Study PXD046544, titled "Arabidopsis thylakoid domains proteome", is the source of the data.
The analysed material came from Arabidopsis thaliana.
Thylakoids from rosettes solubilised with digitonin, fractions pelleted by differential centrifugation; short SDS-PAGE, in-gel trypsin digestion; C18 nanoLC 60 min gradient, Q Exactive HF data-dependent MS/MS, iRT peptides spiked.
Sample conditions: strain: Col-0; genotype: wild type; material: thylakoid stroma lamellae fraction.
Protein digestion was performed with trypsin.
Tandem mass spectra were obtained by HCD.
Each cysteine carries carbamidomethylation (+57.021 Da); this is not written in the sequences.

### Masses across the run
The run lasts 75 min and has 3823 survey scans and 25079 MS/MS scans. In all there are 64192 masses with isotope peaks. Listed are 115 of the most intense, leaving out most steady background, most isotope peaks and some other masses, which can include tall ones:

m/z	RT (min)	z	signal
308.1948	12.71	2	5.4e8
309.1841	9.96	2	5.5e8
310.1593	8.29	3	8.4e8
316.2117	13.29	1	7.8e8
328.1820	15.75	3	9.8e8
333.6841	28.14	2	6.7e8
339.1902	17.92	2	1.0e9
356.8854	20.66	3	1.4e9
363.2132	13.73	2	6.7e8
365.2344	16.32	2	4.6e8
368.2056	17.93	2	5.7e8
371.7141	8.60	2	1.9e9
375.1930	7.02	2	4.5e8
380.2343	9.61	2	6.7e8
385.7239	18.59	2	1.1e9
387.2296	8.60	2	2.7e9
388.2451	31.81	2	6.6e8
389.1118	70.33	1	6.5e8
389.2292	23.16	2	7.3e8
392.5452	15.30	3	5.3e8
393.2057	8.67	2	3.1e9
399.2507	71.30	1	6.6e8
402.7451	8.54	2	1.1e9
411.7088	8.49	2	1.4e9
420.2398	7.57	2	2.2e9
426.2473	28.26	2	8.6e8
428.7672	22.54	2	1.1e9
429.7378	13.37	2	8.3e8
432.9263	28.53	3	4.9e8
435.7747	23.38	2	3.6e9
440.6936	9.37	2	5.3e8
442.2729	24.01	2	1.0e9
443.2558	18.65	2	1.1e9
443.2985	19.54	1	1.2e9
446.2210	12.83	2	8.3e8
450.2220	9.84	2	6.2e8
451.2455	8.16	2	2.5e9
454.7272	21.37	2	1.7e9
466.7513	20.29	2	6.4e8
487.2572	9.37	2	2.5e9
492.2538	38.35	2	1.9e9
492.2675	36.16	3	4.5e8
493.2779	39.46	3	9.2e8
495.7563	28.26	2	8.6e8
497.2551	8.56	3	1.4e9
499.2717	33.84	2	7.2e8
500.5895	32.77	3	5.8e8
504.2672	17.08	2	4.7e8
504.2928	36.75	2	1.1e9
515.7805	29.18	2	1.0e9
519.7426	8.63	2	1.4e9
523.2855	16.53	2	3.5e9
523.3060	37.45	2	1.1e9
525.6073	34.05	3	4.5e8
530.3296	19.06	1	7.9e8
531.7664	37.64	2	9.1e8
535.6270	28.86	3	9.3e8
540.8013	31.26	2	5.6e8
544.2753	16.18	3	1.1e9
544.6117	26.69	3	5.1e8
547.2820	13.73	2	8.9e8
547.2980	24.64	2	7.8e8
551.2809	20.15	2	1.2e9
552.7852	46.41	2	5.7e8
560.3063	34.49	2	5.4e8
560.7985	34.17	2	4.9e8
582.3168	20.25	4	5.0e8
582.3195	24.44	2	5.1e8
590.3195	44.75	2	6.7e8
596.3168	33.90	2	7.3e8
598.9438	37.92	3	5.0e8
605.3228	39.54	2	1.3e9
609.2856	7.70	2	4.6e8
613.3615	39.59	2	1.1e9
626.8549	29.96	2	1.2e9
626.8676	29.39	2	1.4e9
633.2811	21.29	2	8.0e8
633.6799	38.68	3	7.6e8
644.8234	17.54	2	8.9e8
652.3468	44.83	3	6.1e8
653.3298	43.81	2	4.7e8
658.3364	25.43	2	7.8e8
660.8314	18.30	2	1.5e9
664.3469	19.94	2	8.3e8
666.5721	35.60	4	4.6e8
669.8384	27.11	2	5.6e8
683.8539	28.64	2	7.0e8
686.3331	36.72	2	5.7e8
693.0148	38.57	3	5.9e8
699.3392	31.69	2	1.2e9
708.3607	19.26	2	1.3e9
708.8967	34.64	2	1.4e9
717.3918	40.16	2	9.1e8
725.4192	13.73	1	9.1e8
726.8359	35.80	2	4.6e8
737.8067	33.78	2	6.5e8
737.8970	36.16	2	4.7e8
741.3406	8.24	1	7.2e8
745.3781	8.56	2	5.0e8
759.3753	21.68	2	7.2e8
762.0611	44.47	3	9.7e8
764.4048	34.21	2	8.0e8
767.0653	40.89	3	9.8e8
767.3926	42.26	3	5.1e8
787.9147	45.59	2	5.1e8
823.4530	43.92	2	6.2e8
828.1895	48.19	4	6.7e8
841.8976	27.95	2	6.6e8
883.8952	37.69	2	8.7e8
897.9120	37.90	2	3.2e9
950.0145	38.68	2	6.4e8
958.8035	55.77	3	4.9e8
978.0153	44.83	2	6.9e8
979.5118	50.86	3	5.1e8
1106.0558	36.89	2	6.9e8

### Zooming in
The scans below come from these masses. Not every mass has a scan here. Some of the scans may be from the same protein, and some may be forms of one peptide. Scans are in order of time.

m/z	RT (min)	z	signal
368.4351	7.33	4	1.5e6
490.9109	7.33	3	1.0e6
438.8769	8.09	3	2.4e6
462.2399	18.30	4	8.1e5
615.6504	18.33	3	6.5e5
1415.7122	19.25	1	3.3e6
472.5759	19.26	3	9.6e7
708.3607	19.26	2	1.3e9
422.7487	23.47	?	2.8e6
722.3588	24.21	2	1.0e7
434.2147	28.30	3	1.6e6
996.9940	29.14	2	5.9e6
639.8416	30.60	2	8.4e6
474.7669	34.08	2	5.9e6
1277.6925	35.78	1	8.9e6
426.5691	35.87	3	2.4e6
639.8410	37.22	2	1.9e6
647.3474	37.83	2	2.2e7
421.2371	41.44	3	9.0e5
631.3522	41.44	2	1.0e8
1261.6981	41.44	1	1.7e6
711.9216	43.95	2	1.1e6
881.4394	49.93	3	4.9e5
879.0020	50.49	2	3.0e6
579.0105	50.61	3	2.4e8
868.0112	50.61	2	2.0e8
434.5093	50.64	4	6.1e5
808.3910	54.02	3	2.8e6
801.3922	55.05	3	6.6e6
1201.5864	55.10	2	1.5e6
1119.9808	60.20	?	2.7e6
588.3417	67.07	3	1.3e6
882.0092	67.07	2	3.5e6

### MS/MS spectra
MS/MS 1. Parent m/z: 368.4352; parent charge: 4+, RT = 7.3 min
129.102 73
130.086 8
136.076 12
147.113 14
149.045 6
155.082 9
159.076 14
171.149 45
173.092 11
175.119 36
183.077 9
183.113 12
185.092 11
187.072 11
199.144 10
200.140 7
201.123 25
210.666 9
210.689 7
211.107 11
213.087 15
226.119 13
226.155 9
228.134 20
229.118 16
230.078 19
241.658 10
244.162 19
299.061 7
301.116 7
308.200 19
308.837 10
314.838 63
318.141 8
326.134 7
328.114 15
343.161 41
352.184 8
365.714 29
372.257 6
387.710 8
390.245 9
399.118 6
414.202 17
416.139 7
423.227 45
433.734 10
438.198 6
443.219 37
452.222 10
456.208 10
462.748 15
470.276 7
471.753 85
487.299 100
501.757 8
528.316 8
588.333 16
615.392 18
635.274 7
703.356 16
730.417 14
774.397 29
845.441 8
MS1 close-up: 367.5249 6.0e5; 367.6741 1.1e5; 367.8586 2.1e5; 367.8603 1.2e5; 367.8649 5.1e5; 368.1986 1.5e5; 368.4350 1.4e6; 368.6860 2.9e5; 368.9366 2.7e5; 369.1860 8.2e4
Ions assigned: 175.119 = y1, 390.245 = y3, 487.299 = y4, 615.392 = y5, 308.200 = y5++, 730.417 = y6, 365.714 = y6++, 845.441 = y7, 423.227 = y7++, 471.753 = y8++, 314.838 = y8+++, 228.134 = b2, 343.161 = b3, 414.202 = b4, 470.276 = y4-NH3, 462.748 = y8-H2O++, 211.107 = b2-NH3, 326.134 = b3-NH3, 200.140 = a2, 159.076 = DA-CO internal, 185.092 = PS internal, 187.072 = DA internal, 213.087 = DP internal, 226.155 = KP internal, 230.078 = ND internal, 301.116 = NDA internal, 328.114 = DPD internal, 416.139 = NDAD internal, 456.208 = PDDK internal
Peptide call: LNDADPDDKPSKR
Match probability: 0.99
Also possible: none

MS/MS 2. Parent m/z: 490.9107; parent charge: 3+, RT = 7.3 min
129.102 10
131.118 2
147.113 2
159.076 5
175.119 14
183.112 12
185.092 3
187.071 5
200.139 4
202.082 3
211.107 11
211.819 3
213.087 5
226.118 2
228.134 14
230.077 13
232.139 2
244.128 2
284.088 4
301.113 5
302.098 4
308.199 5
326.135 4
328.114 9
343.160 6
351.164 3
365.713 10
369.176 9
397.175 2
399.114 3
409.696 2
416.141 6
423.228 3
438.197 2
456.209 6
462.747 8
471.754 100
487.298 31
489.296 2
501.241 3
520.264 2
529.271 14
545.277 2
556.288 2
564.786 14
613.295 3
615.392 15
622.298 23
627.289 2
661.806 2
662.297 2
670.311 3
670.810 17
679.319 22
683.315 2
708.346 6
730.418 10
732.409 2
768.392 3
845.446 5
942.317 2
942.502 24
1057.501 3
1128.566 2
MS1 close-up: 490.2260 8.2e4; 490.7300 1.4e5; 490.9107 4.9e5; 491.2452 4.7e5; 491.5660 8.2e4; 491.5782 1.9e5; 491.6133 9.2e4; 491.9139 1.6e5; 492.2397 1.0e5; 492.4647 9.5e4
Same neutral mass as scan 1, at another charge and at about the same time. Recurring here: that scan's y4, y5, y5++, y6, y6++, y7, y7++ and y8++.
Ions assigned: 175.119 = y1, 487.298 = y4, 615.392 = y5, 308.199 = y5++, 730.418 = y6, 365.713 = y6++, 845.446 = y7, 423.228 = y7++, 942.502 = y8, 471.754 = y8++, 529.271 = y9++, 1128.566 = y10, 564.786 = y10++, 622.298 = y11++, 679.319 = y12++, 228.134 = b2, 343.160 = b3, 462.747 = y8-H2O++, 520.264 = y9-H2O++, 613.295 = y11-H2O++, 670.311 = y12-H2O++, 670.810 = y12-NH3++, 211.107 = b2-NH3, 326.135 = b3-NH3, 397.175 = b4-NH3, 200.139 = a2, 159.076 = DA-CO internal, 185.092 = PS internal, 187.071 = DA internal, 202.082 = ND-CO internal, 213.087 = DP internal, 230.077 = ND internal, 244.128 = DK internal, 301.113 = NDA internal, 302.098 = DAD internal, 328.114 = DPD internal, 416.141 = NDAD internal, 456.209 = PDDK internal
Peptide call: LNDADPDDKPSKR
Match probability: 0.99
Also possible: none

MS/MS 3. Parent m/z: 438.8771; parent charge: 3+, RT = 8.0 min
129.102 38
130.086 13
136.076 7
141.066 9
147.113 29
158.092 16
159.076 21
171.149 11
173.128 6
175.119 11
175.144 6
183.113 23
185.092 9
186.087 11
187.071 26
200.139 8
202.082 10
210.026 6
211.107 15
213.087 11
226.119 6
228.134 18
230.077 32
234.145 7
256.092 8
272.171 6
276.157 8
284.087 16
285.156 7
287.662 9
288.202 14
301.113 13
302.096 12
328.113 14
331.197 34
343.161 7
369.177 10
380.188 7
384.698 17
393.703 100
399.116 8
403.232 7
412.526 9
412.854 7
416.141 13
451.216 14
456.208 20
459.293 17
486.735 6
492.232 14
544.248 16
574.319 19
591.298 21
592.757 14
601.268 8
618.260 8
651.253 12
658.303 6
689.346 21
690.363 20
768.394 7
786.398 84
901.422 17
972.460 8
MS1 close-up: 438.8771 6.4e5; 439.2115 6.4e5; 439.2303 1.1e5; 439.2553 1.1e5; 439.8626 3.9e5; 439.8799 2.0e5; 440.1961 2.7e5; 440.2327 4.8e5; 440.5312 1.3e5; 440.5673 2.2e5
Relative to scan 2, the neutral mass is about 156.10 Da lighter. The peaks in common include scan 2's b2 and b3. Shifted by that mass, divided by the ion's charge: scan 2's y4 to 331.197 (y3 here), y5 to 459.293 (y4 here), y6 to 574.319 (y5 here), y6++ to 287.662 (y5++ here), y7 to 689.346 (y6 here).
Ions assigned: 147.113 = y1, 234.145 = y2, 331.197 = y3, 459.293 = y4, 574.319 = y5, 287.662 = y5++, 689.346 = y6, 786.398 = y7, 393.703 = y7++, 901.422 = y8, 451.216 = y8++, 972.460 = y9, 486.735 = y9++, 544.248 = y10++, 601.268 = y11++, 228.134 = b2, 343.161 = b3, 129.102 = y1-H2O, 130.086 = y1-NH3, 768.394 = y7-H2O, 384.698 = y7-H2O++, 592.757 = y11-NH3++, 211.107 = b2-NH3, 200.139 = a2, 159.076 = DA-CO internal, 185.092 = PS internal, 187.071 = DA internal, 202.082 = ND-CO internal, 213.087 = DP internal, 230.077 = ND internal, 301.113 = NDA internal, 302.096 = DAD internal, 328.113 = DPD internal, 416.141 = NDAD internal, 456.208 = PDDK internal
Peptide call: LNDADPDDKPSK
Match probability: 0.99
Also possible: none
Probably mixed in: NAVVSEEK (2+), giving 186.087 = b2, 276.157 = y2, 285.156 = b3, 492.232 = y4, 591.298 = y5, 690.363 = y6

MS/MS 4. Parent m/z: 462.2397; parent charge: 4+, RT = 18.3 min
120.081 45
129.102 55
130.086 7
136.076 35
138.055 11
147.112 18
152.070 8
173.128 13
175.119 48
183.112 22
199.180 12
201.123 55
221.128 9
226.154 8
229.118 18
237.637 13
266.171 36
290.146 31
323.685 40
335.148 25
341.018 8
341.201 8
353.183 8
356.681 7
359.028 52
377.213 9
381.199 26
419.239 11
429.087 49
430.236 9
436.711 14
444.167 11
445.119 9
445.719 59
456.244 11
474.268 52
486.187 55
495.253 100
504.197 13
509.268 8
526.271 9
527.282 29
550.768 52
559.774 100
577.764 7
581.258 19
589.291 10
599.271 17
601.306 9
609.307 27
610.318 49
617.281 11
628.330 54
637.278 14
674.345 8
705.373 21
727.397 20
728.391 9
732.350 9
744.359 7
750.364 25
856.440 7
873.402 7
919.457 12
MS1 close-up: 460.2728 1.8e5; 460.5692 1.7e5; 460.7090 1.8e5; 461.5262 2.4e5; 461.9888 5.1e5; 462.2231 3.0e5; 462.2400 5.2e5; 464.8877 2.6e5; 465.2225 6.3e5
Ions assigned: 175.119 = y1, 266.171 = y4++, 323.685 = y5++, 381.199 = y6++, 445.719 = y7++, 495.253 = y8++, 559.774 = y9++, 609.307 = y10++, 226.154 = b2, 456.244 = b4, 527.282 = b5, 628.330 = b6, 727.397 = b7, 856.440 = b8, 744.359 = y6-NH3, 873.402 = y7-NH3, 436.711 = y7-H2O++, 550.768 = y9-H2O++, 509.268 = b5-H2O, 610.318 = b6-H2O, 173.128 = TV-CO internal, 183.112 = TV-H2O internal, 201.123 = TV internal, 229.118 = VE internal
Peptide call: KPETATVEVEDDSIRR via the M+1 peak
Match probability: 0.99
Also possible: none

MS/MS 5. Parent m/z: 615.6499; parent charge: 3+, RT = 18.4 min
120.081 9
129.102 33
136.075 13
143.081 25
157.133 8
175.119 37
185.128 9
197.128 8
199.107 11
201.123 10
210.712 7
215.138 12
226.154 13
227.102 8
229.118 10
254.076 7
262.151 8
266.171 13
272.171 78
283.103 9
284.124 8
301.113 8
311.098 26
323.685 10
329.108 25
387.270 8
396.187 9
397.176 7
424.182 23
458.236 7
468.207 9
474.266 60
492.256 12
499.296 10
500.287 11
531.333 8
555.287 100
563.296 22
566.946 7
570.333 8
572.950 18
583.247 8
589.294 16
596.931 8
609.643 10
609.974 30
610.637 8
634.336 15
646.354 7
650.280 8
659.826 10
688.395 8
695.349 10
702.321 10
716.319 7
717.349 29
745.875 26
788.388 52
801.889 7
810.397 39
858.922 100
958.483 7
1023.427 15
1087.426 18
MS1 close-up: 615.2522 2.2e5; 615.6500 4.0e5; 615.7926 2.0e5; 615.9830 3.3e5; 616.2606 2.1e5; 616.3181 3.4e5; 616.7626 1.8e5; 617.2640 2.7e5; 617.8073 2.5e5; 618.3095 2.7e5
Ions assigned: 175.119 = y1, 531.333 = y4, 266.171 = y4++, 646.354 = y5, 323.685 = y5++, 659.826 = y11++, 695.349 = y12++, 745.875 = y13++, 810.397 = y14++, 858.922 = y15++, 572.950 = y15+++, 226.154 = b2, 801.889 = y14-NH3++, 609.643 = precursor-H2O+++, 609.974 = precursor-NH3+++
Peptide call: KPETATVEVEDDSIRR
Match probability: 0.99
Also possible: none

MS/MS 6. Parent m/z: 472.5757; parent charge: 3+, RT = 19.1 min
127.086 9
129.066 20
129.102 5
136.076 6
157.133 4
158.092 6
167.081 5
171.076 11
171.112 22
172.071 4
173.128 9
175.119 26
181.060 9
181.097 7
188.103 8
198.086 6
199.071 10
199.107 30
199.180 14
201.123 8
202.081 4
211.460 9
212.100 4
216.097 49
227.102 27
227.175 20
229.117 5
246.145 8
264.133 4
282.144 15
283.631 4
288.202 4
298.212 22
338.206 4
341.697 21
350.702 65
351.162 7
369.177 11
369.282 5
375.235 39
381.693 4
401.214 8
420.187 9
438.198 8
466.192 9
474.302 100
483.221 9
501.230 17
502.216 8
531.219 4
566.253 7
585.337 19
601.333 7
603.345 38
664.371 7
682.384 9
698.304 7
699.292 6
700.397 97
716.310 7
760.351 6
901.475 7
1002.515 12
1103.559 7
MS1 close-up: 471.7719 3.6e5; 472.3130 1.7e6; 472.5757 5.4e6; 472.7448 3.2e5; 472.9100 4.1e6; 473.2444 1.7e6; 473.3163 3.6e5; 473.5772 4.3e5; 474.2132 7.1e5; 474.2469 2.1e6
Ions assigned: 175.119 = y1, 288.202 = y2, 375.235 = y3, 474.302 = y4, 603.345 = y5, 700.397 = y6, 350.702 = y6++, 901.475 = y8, 1002.515 = y9, 1103.559 = y10, 216.097 = b2, 158.092 = y1-NH3, 585.337 = y5-H2O, 682.384 = y6-H2O, 341.697 = y6-H2O++, 198.086 = b2-H2O, 199.071 = b2-NH3, 698.304 = b7-H2O, 699.292 = b7-NH3, 188.103 = a2, 171.112 = PT-CO internal, 173.128 = SI-CO internal, 181.097 = PT-H2O internal, 199.107 = PT internal, 201.123 = SI internal, 202.081 = SN internal, 227.102 = PE internal, 229.117 = EV internal, 501.230 = PTTSN internal
Peptide call: TNPTTSNPEVSIR
Match probability: 0.99
Also possible: none

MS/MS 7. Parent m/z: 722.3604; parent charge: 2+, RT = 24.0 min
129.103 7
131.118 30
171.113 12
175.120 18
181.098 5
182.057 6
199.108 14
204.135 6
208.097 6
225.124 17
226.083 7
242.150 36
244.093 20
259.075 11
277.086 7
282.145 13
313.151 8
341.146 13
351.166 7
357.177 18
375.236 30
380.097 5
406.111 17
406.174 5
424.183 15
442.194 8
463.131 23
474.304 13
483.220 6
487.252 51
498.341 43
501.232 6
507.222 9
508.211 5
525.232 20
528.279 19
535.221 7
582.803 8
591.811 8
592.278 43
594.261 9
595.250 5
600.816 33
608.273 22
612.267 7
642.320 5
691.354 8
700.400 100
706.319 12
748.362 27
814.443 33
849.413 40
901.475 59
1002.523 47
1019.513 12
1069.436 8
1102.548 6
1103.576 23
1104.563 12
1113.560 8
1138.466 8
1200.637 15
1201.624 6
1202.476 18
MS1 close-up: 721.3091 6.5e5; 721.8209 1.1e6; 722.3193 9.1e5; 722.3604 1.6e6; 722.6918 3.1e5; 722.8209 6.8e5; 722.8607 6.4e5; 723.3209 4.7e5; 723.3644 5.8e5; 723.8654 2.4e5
Against scan 6, the neutral mass is about 28.00 Da heavier. The peaks in common include that scan's y1, y3, y4, y6, y8, y9 and y10. Moved by the same mass: scan 6's b2 to 244.093.
Ions assigned: 175.120 = y1, 375.236 = y3, 474.304 = y4, 700.400 = y6, 814.443 = y7, 901.475 = y8, 1002.523 = y9, 1103.576 = y10, 600.816 = y11++, 244.093 = b2, 341.146 = b3, 442.194 = b4, 591.811 = y11-H2O++, 226.083 = b2-H2O, 424.183 = b4-H2O, 525.232 = b5-H2O, 612.267 = b6-H2O, 313.151 = a3, 171.113 = PT-CO internal, 181.098 = PT-H2O internal, 199.108 = PT internal, 501.232 = PTTSN internal
Peptide call: (fo)-TNPTTSNPEVSIR
Match probability: 0.80
Also possible: T(fo)NPTTSNPEVSIR (prob. 0.10)
The doubt is over which residue is modified.

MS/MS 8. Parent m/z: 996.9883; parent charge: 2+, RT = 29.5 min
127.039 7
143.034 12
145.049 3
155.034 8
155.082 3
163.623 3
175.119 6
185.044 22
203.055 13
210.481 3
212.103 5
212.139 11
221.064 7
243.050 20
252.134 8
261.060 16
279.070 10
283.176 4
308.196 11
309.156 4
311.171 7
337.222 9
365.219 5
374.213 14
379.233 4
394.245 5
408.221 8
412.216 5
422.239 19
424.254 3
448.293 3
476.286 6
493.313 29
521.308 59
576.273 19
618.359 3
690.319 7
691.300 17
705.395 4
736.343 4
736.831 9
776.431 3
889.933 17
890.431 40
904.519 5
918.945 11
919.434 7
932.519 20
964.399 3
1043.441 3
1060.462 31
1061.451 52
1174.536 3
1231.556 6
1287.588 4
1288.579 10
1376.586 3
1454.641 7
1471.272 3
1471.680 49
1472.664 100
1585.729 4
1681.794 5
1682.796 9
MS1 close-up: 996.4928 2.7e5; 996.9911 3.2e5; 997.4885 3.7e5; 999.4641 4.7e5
Ions assigned: 175.119 = y1, 374.213 = y3, 576.273 = y5, 691.300 = y6, 964.399 = y9, 1061.451 = y10, 1174.536 = y11, 1231.556 = y12, 1288.579 = y13, 1472.664 = y15, 736.831 = y15++, 1585.729 = y16, 1682.796 = y17, 890.431 = y18++, 918.945 = y19++, 311.171 = b4, 408.221 = b5, 521.308 = b6, 618.359 = b7, 705.395 = b8, 932.519 = b11, 1043.441 = y10-H2O, 1454.641 = y15-H2O, 283.176 = a4, 493.313 = a6, 904.519 = a11, 155.082 = GP internal, 212.103 = GGP internal, 252.134 = GPP internal, 308.196 = PPL internal, 309.156 = GGPP internal, 365.219 = GPPL internal, 412.216 = PSGGL internal
Peptide call: VGGPPLPSGGLPGTDN(deam)SDQAR
Match probability: 0.98
Also possible: none

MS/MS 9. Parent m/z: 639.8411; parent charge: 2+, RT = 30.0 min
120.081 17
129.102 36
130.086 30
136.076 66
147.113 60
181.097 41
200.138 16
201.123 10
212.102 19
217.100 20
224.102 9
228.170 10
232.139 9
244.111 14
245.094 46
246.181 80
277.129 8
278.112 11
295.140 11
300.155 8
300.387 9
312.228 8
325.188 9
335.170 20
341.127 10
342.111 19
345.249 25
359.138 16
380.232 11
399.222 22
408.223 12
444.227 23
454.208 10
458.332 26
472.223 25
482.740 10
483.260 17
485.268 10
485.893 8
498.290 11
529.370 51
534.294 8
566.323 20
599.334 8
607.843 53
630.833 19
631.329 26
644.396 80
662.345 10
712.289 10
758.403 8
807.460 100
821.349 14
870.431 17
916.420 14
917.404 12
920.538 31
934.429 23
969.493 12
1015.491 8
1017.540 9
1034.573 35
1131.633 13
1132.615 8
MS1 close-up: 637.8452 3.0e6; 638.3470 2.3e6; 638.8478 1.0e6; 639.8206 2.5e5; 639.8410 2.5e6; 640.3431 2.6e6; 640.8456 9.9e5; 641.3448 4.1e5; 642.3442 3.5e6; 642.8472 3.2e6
Ions assigned: 147.113 = y1, 246.181 = y2, 345.249 = y3, 458.332 = y4, 529.370 = y5, 644.396 = y6, 807.460 = y7, 920.538 = y8, 1034.573 = y9, 1131.633 = y10, 566.323 = y10++, 245.094 = b2, 359.138 = b3, 472.223 = b4, 821.349 = b7, 934.429 = b8, 129.102 = y1-H2O, 130.086 = y1-NH3, 228.170 = y2-H2O, 181.097 = b2-CH4SO, 295.140 = b3-CH4SO, 341.127 = b3-H2O, 342.111 = b3-NH3, 408.223 = b4-CH4SO, 454.208 = b4-H2O, 870.431 = b8-CH4SO, 916.420 = b8-H2O, 917.404 = b8-NH3, 1015.491 = b9-H2O, 217.100 = a2, 444.227 = a4, 607.843 = precursor-CH4SO++, 630.833 = precursor-H2O++, 631.329 = precursor-NH3++, 212.102 = PN internal, 300.155 = N(deam)AL internal, 312.228 = LVV internal, 325.188 = PNI internal, 399.222 = N(deam)ALV internal, 136.076 = imm(Y)
Peptide call: M(ox)PNIYN(deam)ALVVK
Match probability: 0.99
Also possible: none

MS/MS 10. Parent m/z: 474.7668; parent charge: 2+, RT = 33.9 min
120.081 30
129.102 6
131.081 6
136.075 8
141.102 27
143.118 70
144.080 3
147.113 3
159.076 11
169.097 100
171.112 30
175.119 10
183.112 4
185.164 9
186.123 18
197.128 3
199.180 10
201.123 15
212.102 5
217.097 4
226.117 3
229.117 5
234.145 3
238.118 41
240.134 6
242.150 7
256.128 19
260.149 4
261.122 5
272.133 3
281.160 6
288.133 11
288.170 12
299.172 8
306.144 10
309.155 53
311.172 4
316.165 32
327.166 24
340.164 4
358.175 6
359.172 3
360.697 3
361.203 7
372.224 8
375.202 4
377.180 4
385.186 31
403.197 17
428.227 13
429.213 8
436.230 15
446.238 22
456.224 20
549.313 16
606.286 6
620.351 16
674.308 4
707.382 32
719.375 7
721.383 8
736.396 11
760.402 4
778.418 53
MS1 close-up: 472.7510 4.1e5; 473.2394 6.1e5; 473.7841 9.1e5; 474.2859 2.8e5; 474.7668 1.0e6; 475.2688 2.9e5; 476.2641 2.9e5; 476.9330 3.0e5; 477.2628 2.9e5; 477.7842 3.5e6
Ions assigned: 175.119 = y1, 436.230 = y3, 549.313 = y4, 620.351 = y5, 707.382 = y6, 778.418 = y7, 171.112 = b2, 242.150 = b3, 272.133 = y2-NH3, 760.402 = y7-H2O, 311.172 = b4-H2O, 143.118 = a2, 375.202 = LFN internal, 446.238 = ALFN internal, 120.081 = imm(F)
Peptide call: GIASALFNR
Match probability: 0.99
Also possible: none

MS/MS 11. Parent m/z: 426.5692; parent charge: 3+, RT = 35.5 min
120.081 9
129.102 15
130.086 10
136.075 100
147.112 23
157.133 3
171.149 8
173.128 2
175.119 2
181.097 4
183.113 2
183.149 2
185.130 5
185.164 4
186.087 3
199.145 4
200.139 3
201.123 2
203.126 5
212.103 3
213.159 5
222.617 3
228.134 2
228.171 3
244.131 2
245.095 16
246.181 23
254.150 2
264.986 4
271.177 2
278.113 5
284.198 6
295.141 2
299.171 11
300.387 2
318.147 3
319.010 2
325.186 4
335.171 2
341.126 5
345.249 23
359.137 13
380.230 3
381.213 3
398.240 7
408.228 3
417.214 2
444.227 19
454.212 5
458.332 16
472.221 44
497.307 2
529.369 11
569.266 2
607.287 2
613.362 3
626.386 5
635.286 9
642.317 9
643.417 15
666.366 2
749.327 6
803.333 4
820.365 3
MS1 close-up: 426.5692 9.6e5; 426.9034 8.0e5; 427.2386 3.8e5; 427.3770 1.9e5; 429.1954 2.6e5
Against scan 9, this peptide measures about 0.98 Da lighter. Recurring here: scan 9's b2, b3, b4, y1, y2, y3, y4 and y5. Shifted by that mass: scan 9's b7 to 820.365, y6 to 643.417.
Ions assigned: 147.112 = y1, 246.181 = y2, 345.249 = y3, 173.128 = y3++, 458.332 = y4, 529.369 = y5, 643.417 = y6, 245.095 = b2, 359.137 = b3, 472.221 = b4, 635.286 = b5, 749.327 = b6, 820.365 = b7, 129.102 = y1-H2O, 130.086 = y1-NH3, 228.171 = y2-H2O, 626.386 = y6-NH3, 181.097 = b2-CH4SO, 295.141 = b3-CH4SO, 341.126 = b3-H2O, 454.212 = b4-H2O, 803.333 = b7-NH3, 444.227 = a4, 607.287 = a5, 157.133 = AL-CO internal, 171.149 = VV-CO internal, 185.130 = AL internal, 185.164 = LV-CO internal, 186.087 = NA internal, 199.145 = VV internal, 200.139 = NI-CO internal, 212.103 = PN internal, 213.159 = LV internal, 228.134 = NI internal, 278.113 = YN internal, 284.198 = ALV internal, 299.171 = NAL internal, 325.186 = PNI internal, 398.240 = NALV internal, 136.075 = imm(Y)
Peptide call: M(ox)PNIYNALVVK
Match probability: 0.99
Also possible: none

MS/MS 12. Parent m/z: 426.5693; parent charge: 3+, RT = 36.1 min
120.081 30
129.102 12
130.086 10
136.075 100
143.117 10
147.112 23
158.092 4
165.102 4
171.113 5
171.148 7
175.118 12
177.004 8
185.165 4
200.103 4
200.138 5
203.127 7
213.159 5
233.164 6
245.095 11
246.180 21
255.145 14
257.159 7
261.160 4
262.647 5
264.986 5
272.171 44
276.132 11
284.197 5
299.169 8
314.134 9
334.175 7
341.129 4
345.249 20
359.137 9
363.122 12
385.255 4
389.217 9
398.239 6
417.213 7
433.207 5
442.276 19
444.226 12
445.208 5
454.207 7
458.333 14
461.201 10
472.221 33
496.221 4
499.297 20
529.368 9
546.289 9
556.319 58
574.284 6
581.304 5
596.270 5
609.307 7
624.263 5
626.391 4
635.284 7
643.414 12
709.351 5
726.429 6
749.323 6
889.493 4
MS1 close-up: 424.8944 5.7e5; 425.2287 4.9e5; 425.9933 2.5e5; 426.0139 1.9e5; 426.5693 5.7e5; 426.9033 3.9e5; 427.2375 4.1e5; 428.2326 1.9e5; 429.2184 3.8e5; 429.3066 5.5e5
Same precursor as scan 11. The peaks in common include scan 11's b5, b6, y1, y2, y3, y4, y5 and y6.
Ions assigned: 147.112 = y1, 246.180 = y2, 345.249 = y3, 458.333 = y4, 529.368 = y5, 643.414 = y6, 245.095 = b2, 359.137 = b3, 472.221 = b4, 635.284 = b5, 749.323 = b6, 129.102 = y1-H2O, 130.086 = y1-NH3, 626.391 = y6-NH3, 341.129 = b3-H2O, 454.207 = b4-H2O, 444.226 = a4, 284.197 = ALV internal, 299.169 = NAL internal, 398.239 = NALV internal, 136.075 = imm(Y)
Peptide call: M(ox)PNIYNALVVK
Match probability: 0.70
Also possible: none

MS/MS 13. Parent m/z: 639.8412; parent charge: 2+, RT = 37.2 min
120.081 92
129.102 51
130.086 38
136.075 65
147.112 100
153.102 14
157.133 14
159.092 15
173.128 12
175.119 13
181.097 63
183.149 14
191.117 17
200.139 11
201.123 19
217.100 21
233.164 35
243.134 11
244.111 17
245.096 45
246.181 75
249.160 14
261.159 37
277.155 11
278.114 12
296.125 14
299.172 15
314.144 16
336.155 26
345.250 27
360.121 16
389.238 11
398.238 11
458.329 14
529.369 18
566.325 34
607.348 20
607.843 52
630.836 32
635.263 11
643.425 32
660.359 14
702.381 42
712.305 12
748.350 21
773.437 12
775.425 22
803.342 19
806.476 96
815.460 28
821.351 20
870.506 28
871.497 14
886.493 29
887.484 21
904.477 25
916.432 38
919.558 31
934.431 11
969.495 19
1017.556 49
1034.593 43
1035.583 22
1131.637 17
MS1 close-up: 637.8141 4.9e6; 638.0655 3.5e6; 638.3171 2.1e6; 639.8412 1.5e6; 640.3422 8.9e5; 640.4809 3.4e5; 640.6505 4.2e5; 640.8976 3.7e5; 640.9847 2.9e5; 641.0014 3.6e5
The same precursor as scan 9, but 7 min later. A modification may sit on another residue here, which would move the fragments between the two sites. The peaks in common include that scan's y1, y2, y3, y4, y5, y9, y10 and y10++.
Ions assigned: 147.112 = y1, 246.181 = y2, 345.250 = y3, 458.329 = y4, 529.369 = y5, 806.476 = y7, 919.558 = y8, 1034.593 = y9, 1131.637 = y10, 566.325 = y10++, 245.096 = b2, 360.121 = b3, 821.351 = b7, 934.431 = b8, 129.102 = y1-H2O, 130.086 = y1-NH3, 1017.556 = y9-NH3, 181.097 = b2-CH4SO, 296.125 = b3-CH4SO, 803.342 = b7-H2O, 916.432 = b8-H2O, 217.100 = a2, 607.843 = precursor-CH4SO++, 630.836 = precursor-H2O++, 249.160 = IY-CO internal, 277.155 = IY internal, 278.114 = YN internal, 299.172 = NAL internal, 398.238 = NALV internal, 136.075 = imm(Y)
Peptide call: M(ox)PN(deam)IYNALVVK
Match probability: 0.99
Also possible: none

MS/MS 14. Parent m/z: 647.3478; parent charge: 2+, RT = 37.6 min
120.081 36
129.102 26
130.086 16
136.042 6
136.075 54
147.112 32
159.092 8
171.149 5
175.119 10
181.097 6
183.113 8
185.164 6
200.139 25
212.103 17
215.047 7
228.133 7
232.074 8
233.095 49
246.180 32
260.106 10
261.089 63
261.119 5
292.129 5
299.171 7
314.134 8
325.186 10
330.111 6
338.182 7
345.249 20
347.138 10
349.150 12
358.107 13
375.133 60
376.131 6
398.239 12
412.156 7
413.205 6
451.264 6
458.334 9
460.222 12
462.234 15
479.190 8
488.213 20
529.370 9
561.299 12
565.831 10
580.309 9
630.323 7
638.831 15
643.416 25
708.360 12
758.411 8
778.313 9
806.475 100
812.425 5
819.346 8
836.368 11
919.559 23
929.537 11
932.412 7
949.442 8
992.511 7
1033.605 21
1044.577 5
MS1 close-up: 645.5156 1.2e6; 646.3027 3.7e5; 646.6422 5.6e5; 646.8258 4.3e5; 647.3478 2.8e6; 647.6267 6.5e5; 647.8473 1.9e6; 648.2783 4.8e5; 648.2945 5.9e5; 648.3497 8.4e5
Against scan 11, the neutral mass is about 16.00 Da heavier. Recurring here: that scan's y1, y2, y3, y4, y5 and y6. Shifted by that mass: that scan's b2 to 261.089, b3 to 375.133, b4 to 488.213.
Ions assigned: 147.112 = y1, 246.180 = y2, 345.249 = y3, 458.334 = y4, 529.370 = y5, 643.416 = y6, 806.475 = y7, 919.559 = y8, 1033.605 = y9, 261.089 = b2, 375.133 = b3, 488.213 = b4, 949.442 = b8, 129.102 = y1-H2O, 130.086 = y1-NH3, 358.107 = b3-NH3, 932.412 = b8-NH3, 233.095 = a2, 347.138 = a3, 460.222 = a4, 638.831 = precursor-NH3++, 200.139 = NI-CO internal, 228.133 = NI internal, 299.171 = NAL internal, 349.150 = YNA internal, 398.239 = NALV internal, 462.234 = IYNA internal, 136.075 = imm(Y)
Peptide call: M(ox)P(ox)NIYNALVVK
Match probability: 0.90
Also possible: none

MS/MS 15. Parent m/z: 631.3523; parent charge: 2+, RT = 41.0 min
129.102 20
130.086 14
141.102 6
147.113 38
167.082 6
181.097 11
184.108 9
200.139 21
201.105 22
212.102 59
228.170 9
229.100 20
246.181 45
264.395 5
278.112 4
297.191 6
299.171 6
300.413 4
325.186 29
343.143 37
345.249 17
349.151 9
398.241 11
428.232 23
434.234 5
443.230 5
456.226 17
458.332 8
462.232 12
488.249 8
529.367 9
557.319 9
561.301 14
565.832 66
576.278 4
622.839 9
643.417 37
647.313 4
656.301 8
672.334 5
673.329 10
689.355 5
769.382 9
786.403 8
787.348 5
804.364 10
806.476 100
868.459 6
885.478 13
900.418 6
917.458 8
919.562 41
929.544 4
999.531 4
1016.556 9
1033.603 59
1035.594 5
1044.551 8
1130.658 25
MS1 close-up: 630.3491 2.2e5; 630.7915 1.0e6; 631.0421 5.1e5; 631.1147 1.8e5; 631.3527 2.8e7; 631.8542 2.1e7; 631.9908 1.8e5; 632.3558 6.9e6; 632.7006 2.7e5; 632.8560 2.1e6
Compared with scan 11, this peptide measures about 16.00 Da lighter. The peaks in common include that scan's y1, y2, y3, y4, y5 and y6. Moved by the same mass: scan 11's b2 to 229.100, b3 to 343.143, b4 to 456.226, b7 to 804.364.
Ions assigned: 147.113 = y1, 246.181 = y2, 345.249 = y3, 458.332 = y4, 529.367 = y5, 643.417 = y6, 806.476 = y7, 919.562 = y8, 1033.603 = y9, 1130.658 = y10, 565.832 = y10++, 229.100 = b2, 343.143 = b3, 456.226 = b4, 804.364 = b7, 917.458 = b8, 129.102 = y1-H2O, 130.086 = y1-NH3, 228.170 = y2-H2O, 557.319 = y10-NH3++, 787.348 = b7-NH3, 900.418 = b8-NH3, 201.105 = a2, 428.232 = a4, 622.839 = precursor-NH3++, 184.108 = PN-CO internal, 212.102 = PN internal, 278.112 = YN internal, 299.171 = NAL internal, 325.186 = PNI internal, 349.151 = YNA internal, 398.241 = NALV internal, 462.232 = IYNA internal, 488.249 = PNIY internal, 673.329 = PNIYNA internal
Peptide call: MPNIYNALVVK
Match probability: 0.99
Also possible: none

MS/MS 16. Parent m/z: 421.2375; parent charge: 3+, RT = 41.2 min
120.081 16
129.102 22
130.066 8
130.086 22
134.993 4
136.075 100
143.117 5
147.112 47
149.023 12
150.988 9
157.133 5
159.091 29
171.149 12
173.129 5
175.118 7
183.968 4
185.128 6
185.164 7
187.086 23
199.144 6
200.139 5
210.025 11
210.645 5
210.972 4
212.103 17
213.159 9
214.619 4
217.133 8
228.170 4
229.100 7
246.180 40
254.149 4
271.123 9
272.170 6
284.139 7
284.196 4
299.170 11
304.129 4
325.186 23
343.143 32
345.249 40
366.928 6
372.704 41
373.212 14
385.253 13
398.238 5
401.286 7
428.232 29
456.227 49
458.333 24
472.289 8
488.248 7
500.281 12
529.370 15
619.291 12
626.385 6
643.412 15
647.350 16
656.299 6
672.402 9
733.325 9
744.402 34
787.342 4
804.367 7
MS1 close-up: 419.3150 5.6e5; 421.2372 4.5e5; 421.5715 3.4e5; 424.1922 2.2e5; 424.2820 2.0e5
The same neutral mass as scan 15, in a different charge state and at about the same time. Recurring here: scan 15's b4, b7, y1, y2, y3, y4, y5 and y6.
Ions assigned: 147.112 = y1, 246.180 = y2, 345.249 = y3, 173.129 = y3++, 458.333 = y4, 529.370 = y5, 643.412 = y6, 229.100 = b2, 343.143 = b3, 456.227 = b4, 619.291 = b5, 733.325 = b6, 804.367 = b7, 129.102 = y1-H2O, 130.086 = y1-NH3, 228.170 = y2-H2O, 626.385 = y6-NH3, 787.342 = b7-NH3, 428.232 = a4, 157.133 = AL-CO internal, 171.149 = VV-CO internal, 185.128 = AL internal, 185.164 = LV-CO internal, 199.144 = VV internal, 212.103 = PN internal, 213.159 = LV internal, 284.196 = ALV internal, 299.170 = NAL internal, 325.186 = PNI internal, 398.238 = NALV internal, 488.248 = PNIY internal, 136.075 = imm(Y)
Peptide call: MPNIYNALVVK
Match probability: 0.99
Also possible: none

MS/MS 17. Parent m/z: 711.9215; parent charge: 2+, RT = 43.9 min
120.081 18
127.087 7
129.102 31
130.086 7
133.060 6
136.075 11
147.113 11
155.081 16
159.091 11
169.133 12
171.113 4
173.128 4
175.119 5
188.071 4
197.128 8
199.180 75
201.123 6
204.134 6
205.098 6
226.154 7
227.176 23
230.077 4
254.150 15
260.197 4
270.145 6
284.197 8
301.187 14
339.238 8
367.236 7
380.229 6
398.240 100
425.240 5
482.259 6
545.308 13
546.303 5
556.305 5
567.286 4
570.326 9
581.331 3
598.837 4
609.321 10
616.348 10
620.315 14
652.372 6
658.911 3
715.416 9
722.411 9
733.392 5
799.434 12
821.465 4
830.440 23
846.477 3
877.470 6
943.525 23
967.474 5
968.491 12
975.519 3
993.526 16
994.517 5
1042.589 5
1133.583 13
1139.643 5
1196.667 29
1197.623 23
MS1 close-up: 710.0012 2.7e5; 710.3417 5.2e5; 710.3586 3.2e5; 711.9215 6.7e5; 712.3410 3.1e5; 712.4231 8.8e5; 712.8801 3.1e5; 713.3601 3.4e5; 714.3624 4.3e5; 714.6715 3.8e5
Ions assigned: 147.113 = y1, 204.134 = y2, 301.187 = y3, 398.240 = y4, 545.308 = y5, 616.348 = y6, 715.416 = y7, 830.440 = y8, 943.525 = y9, 1042.589 = y10, 1139.643 = y11, 570.326 = y11++, 1196.667 = y12, 598.837 = y12++, 227.176 = b2, 284.197 = b3, 129.102 = y1-H2O, 130.086 = y1-NH3, 380.229 = y4-H2O, 199.180 = a2, 127.087 = GP-CO internal, 155.081 = GP internal, 169.133 = PV-CO internal, 171.113 = IG internal, 197.128 = PV internal, 254.150 = GPV internal, 367.236 = IGPV internal, 425.240 = PVLD internal, 120.081 = imm(F)
Peptide call: IIGPVLDVAFPPGK
Match probability: 0.99
Also possible: none

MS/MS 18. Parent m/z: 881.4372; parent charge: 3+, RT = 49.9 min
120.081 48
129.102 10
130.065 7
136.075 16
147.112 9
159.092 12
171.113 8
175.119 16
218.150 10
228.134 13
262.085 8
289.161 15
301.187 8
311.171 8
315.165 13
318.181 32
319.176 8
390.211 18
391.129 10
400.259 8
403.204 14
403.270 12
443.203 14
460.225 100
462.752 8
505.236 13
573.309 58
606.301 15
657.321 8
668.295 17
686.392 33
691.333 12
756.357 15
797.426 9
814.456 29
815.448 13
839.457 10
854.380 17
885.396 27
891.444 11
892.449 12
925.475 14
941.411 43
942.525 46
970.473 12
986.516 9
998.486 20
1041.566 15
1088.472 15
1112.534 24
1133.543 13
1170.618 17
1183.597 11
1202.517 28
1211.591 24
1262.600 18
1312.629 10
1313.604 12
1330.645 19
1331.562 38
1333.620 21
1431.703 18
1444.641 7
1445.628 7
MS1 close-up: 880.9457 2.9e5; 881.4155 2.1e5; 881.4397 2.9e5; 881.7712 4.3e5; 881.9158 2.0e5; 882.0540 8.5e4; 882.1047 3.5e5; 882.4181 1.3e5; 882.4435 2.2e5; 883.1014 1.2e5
Ions assigned: 175.119 = y1, 289.161 = y2, 403.204 = y3, 460.225 = y4, 573.309 = y5, 686.392 = y6, 814.456 = y7, 942.525 = y8, 1041.566 = y9, 1170.618 = y10, 1330.645 = y11, 1431.703 = y12, 756.357 = b7, 885.396 = b8, 443.203 = b8++, 998.486 = b9, 1112.534 = b10, 1211.591 = b11, 606.301 = b11++, 1312.629 = b12, 797.426 = y7-NH3, 925.475 = y8-NH3, 1313.604 = y11-NH3, 657.321 = y11-NH3++, 1183.597 = a11, 171.113 = LG internal, 228.134 = IN internal, 262.085 = TC internal, 315.165 = NVT internal, 391.129 = TCE internal
Peptide call: (fo)-GRDTLGQEINVTCEVQQLLGNNR
Match probability: 0.40
Also possible: GRDT(fo)LGQEINVTCEVQQLLGNNR (prob. 0.30)
The doubt is over which residue is modified.

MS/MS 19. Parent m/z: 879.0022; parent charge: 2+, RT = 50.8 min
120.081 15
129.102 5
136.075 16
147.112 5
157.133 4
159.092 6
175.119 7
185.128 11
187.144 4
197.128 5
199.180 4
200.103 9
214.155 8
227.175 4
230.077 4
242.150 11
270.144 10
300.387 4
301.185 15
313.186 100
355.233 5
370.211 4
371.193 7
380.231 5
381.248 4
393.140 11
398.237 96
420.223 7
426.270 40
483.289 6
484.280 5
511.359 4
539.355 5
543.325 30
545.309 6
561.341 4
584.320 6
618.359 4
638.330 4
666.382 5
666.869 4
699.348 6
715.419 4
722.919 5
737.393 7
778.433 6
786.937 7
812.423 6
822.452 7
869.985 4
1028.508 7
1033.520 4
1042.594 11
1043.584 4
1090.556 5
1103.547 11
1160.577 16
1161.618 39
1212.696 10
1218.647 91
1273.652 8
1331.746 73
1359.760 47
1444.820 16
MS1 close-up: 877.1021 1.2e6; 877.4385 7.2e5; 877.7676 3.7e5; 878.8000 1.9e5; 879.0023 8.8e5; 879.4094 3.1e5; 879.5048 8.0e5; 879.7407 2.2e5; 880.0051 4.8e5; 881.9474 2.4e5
Against scan 17, this peptide measures about 334.16 Da heavier. Shared peaks include that scan's y1, y3, y4, y5 and y7.
Ions assigned: 147.112 = y1, 301.185 = y3, 398.237 = y4, 545.309 = y5, 715.419 = y7, 1161.618 = y11, 1218.647 = y12, 1331.746 = y13, 666.382 = y13++, 1444.820 = y14, 722.919 = y14++, 786.937 = y15++, 822.452 = y16++, 185.128 = b2, 313.186 = b3, 426.270 = b4, 539.355 = b5, 1042.594 = b10, 1212.696 = b12, 1359.760 = b13, 129.102 = y1-H2O, 380.231 = y4-H2O, 778.433 = y15-NH3++, 157.133 = a2, 511.359 = a5, 869.985 = precursor-H2O++, 197.128 = PV internal, 199.180 = II-CO internal, 200.103 = AQ internal, 214.155 = QI-CO internal, 227.175 = II internal, 242.150 = QI internal, 355.233 = QII internal, 381.248 = IIGP internal, 120.081 = imm(F)
Peptide call: IAQIIGPVLDVAFPPGK plus a sodium ion in place of a proton (+21.982 Da), site not determined
Match probability: 0.90
Also possible: none

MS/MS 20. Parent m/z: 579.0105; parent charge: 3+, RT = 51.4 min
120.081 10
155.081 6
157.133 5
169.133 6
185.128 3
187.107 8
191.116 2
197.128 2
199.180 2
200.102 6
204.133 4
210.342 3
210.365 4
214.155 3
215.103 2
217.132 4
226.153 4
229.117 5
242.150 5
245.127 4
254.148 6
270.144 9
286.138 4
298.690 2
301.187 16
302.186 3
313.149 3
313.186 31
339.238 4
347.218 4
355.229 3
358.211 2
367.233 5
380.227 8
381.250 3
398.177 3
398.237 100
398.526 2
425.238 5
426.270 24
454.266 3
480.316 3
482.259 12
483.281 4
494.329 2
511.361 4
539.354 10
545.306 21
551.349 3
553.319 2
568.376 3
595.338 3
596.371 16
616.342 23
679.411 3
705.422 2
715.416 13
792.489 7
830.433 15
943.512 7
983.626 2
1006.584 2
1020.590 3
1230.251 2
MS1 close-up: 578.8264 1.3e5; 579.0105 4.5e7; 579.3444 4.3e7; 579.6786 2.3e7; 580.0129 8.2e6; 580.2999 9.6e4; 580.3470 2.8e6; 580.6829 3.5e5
Against scan 19, this peptide measures about 21.98 Da lighter. Recurring here: scan 19's b2, b3, b4, b5, y3, y4, y5 and y7.
Ions assigned: 204.133 = y2, 301.187 = y3, 398.237 = y4, 545.306 = y5, 616.342 = y6, 715.416 = y7, 358.211 = y7++, 830.433 = y8, 943.512 = y9, 185.128 = b2, 313.186 = b3, 426.270 = b4, 539.354 = b5, 596.371 = b6, 792.489 = b8, 1020.590 = b10, 187.107 = y2-NH3, 380.227 = y4-H2O, 157.133 = a2, 511.361 = a5, 568.376 = a6, 155.081 = GP internal, 169.133 = PV-CO internal, 197.128 = PV internal, 200.102 = AQ internal, 214.155 = QI-CO internal, 215.103 = DV internal, 217.132 = FP-CO internal, 229.117 = LD internal, 242.150 = QI internal, 245.127 = FP internal, 254.148 = GPV internal, 286.138 = DVA internal, 355.229 = QII internal, 367.233 = IGPV internal, 381.250 = IIGP internal, 425.238 = PVLD internal, 595.338 = PVLDVA internal, 120.081 = imm(F)
Peptide call: IAQIIGPVLDVAFPPGK
Match probability: 0.99
Also possible: none

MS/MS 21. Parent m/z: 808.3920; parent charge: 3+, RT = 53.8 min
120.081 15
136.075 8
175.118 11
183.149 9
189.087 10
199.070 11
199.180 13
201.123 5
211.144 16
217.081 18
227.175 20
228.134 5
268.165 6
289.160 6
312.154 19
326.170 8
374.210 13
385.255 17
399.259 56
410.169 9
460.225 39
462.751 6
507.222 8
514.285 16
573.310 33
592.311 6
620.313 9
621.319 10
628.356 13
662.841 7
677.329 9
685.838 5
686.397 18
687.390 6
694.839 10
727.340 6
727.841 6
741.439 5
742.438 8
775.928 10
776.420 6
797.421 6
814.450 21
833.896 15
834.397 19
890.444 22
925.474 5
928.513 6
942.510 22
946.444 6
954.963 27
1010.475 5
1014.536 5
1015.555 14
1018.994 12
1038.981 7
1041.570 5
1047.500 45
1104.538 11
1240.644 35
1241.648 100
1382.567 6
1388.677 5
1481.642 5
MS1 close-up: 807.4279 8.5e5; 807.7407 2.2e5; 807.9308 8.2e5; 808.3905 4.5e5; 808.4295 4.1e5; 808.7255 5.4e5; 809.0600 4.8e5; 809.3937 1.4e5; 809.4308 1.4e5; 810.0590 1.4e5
Ions assigned: no assignments
Peptide call: not identified

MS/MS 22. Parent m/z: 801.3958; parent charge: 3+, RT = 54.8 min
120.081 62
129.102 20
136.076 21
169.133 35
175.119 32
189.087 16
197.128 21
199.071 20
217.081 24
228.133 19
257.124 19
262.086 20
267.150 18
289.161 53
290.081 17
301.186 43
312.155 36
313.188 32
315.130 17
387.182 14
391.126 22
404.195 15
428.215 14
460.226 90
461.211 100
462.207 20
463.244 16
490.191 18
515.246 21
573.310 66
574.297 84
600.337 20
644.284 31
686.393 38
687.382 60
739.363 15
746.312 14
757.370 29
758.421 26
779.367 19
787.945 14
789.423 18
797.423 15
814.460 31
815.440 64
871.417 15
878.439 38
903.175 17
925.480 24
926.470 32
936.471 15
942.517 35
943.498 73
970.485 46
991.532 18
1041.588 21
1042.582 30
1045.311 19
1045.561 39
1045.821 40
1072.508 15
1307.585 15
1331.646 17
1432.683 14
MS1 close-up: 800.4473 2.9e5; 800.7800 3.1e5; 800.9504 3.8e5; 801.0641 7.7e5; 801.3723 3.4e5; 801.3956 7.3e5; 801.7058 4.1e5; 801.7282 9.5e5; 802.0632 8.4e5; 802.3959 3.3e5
Ions assigned: 175.119 = y1, 289.161 = y2, 404.195 = y3, 461.211 = y4, 574.297 = y5, 687.382 = y6, 815.440 = y7, 943.498 = y8, 1042.582 = y9, 1331.646 = y11, 1432.683 = y12, 217.081 = b2, 387.182 = b4, 515.246 = b5, 644.284 = b6, 757.370 = b7, 871.417 = b8, 970.485 = b9, 926.470 = y8-NH3, 199.071 = b2-H2O, 312.155 = b3-H2O, 739.363 = b7-H2O, 189.087 = a2, 228.133 = IN internal, 257.124 = QQ internal, 262.086 = TC internal, 290.081 = CE internal, 315.130 = GQE internal, 391.126 = TCE internal, 428.215 = LGQE internal
Peptide call: DTLGQEINVTCEVQQLLGN(deam)NR
Match probability: 0.90
Also possible: none

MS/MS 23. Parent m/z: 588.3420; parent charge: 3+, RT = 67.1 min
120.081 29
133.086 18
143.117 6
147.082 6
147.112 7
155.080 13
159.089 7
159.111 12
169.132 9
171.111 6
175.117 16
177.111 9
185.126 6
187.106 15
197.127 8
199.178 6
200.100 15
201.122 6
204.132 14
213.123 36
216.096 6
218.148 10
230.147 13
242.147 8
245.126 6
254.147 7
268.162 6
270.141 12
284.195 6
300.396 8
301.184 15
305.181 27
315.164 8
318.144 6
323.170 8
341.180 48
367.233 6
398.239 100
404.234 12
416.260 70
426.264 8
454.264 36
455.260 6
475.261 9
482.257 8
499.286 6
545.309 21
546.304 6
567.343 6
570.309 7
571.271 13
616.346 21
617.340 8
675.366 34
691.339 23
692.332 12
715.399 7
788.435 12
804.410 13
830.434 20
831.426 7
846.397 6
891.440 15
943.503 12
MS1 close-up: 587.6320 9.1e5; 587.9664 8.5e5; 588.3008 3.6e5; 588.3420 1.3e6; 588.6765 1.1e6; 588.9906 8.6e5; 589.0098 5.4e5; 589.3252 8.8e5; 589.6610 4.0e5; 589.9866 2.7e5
Compared with scan 20, the neutral mass is about 27.99 Da heavier. The peaks in common include that scan's y2, y3, y4, y5, y6 and y8. Shifted by that mass: that scan's b2 to 213.123, b3 to 341.180, b4 to 454.264, b5 to 567.343.
Ions assigned: 147.112 = y1, 204.132 = y2, 301.184 = y3, 398.239 = y4, 545.309 = y5, 616.346 = y6, 830.434 = y8, 213.123 = b2, 341.180 = b3, 454.264 = b4, 567.343 = b5, 187.106 = y2-NH3, 323.170 = b3-H2O, 185.126 = a2, 143.117 = IG-CO internal, 155.080 = GP internal, 169.132 = PV-CO internal, 171.111 = IG internal, 197.127 = PV internal, 200.100 = AQ internal, 242.147 = QI internal, 245.126 = FP internal, 254.147 = GPV internal, 268.162 = IGP internal, 284.195 = IIG internal, 367.233 = IGPV internal, 120.081 = imm(F)
Peptide call: (fo)-IAQIIGPVLDVAFPPGK
Match probability: 0.90
Also possible: none

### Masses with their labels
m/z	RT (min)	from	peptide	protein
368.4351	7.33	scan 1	LNDADPDDKPSKR	hypothetical protein (A0A7G2EPN7)
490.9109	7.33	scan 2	LNDADPDDKPSKR	hypothetical protein (A0A7G2EPN7)
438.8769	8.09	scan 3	LNDADPDDKPSK	hypothetical protein (A0A7G2EPN7)
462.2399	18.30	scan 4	KPETATVEVEDDSIRR via the M+1 peak	hypothetical protein (A0A7G2EPN7)
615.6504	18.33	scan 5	KPETATVEVEDDSIRR	hypothetical protein (A0A7G2EPN7)
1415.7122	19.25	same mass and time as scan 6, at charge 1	TNPTTSNPEVSIR	atpB
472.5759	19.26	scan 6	TNPTTSNPEVSIR	atpB
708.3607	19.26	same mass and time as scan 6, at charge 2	TNPTTSNPEVSIR	atpB
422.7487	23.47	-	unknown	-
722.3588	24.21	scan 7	(fo)-TNPTTSNPEVSIR (site uncertain)	atpB
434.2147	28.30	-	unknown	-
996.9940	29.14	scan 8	VGGPPLPSGGLPGTDN(deam)SDQAR	PSBQ2
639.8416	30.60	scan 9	M(ox)PNIYN(deam)ALVVK	atpB
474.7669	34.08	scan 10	GIASALFNR	CLD1
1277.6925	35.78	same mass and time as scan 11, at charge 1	M(ox)PNIYNALVVK	atpB
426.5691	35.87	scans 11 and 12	M(ox)PNIYNALVVK	atpB
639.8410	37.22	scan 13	M(ox)PN(deam)IYNALVVK	atpB
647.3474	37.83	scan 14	M(ox)P(ox)NIYNALVVK	atpB
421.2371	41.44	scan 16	MPNIYNALVVK	atpB
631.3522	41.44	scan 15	MPNIYNALVVK	atpB
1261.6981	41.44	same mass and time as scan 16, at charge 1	MPNIYNALVVK	atpB
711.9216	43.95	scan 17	IIGPVLDVAFPPGK	atpB
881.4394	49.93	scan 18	(fo)-GRDTLGQEINVTCEVQQLLGNNR (only a guess)	atpB, if the peptide is right
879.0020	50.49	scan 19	IAQIIGPVLDVAFPPGK, carrying a sodium ion in place of a proton (+21.982 Da) at an undetermined site	atpB
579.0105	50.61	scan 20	IAQIIGPVLDVAFPPGK	atpB
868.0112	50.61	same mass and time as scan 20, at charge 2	IAQIIGPVLDVAFPPGK	atpB
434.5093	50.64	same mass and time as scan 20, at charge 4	IAQIIGPVLDVAFPPGK	atpB
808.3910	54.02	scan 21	unknown	-
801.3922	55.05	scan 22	DTLGQEINVTCEVQQLLGN(deam)NR	atpB
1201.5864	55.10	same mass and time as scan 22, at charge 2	DTLGQEINVTCEVQQLLGN(deam)NR	atpB
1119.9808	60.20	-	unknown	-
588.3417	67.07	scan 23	(fo)-IAQIIGPVLDVAFPPGK	atpB
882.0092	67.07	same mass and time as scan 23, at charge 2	(fo)-IAQIIGPVLDVAFPPGK	atpB

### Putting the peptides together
- Scans 1, 2, 3, 4 and 5: 3 peptides of hypothetical protein (AT9943_LOCUS12050, A0A7G2EPN7). These scans cover residues 68-83 and 207-219 of its 874 residues.
- Scans 6, 7, 9, 11, 13, 14, 15, 16, 17, 19, 20, 22 and 23: 5 peptides of ATP synthase subunit beta, chloroplastic (atpB, P19366). These scans cover residues 3-15, 23-50 and 53-73 of its 498 residues. Scans 12 and 18 may belong here too.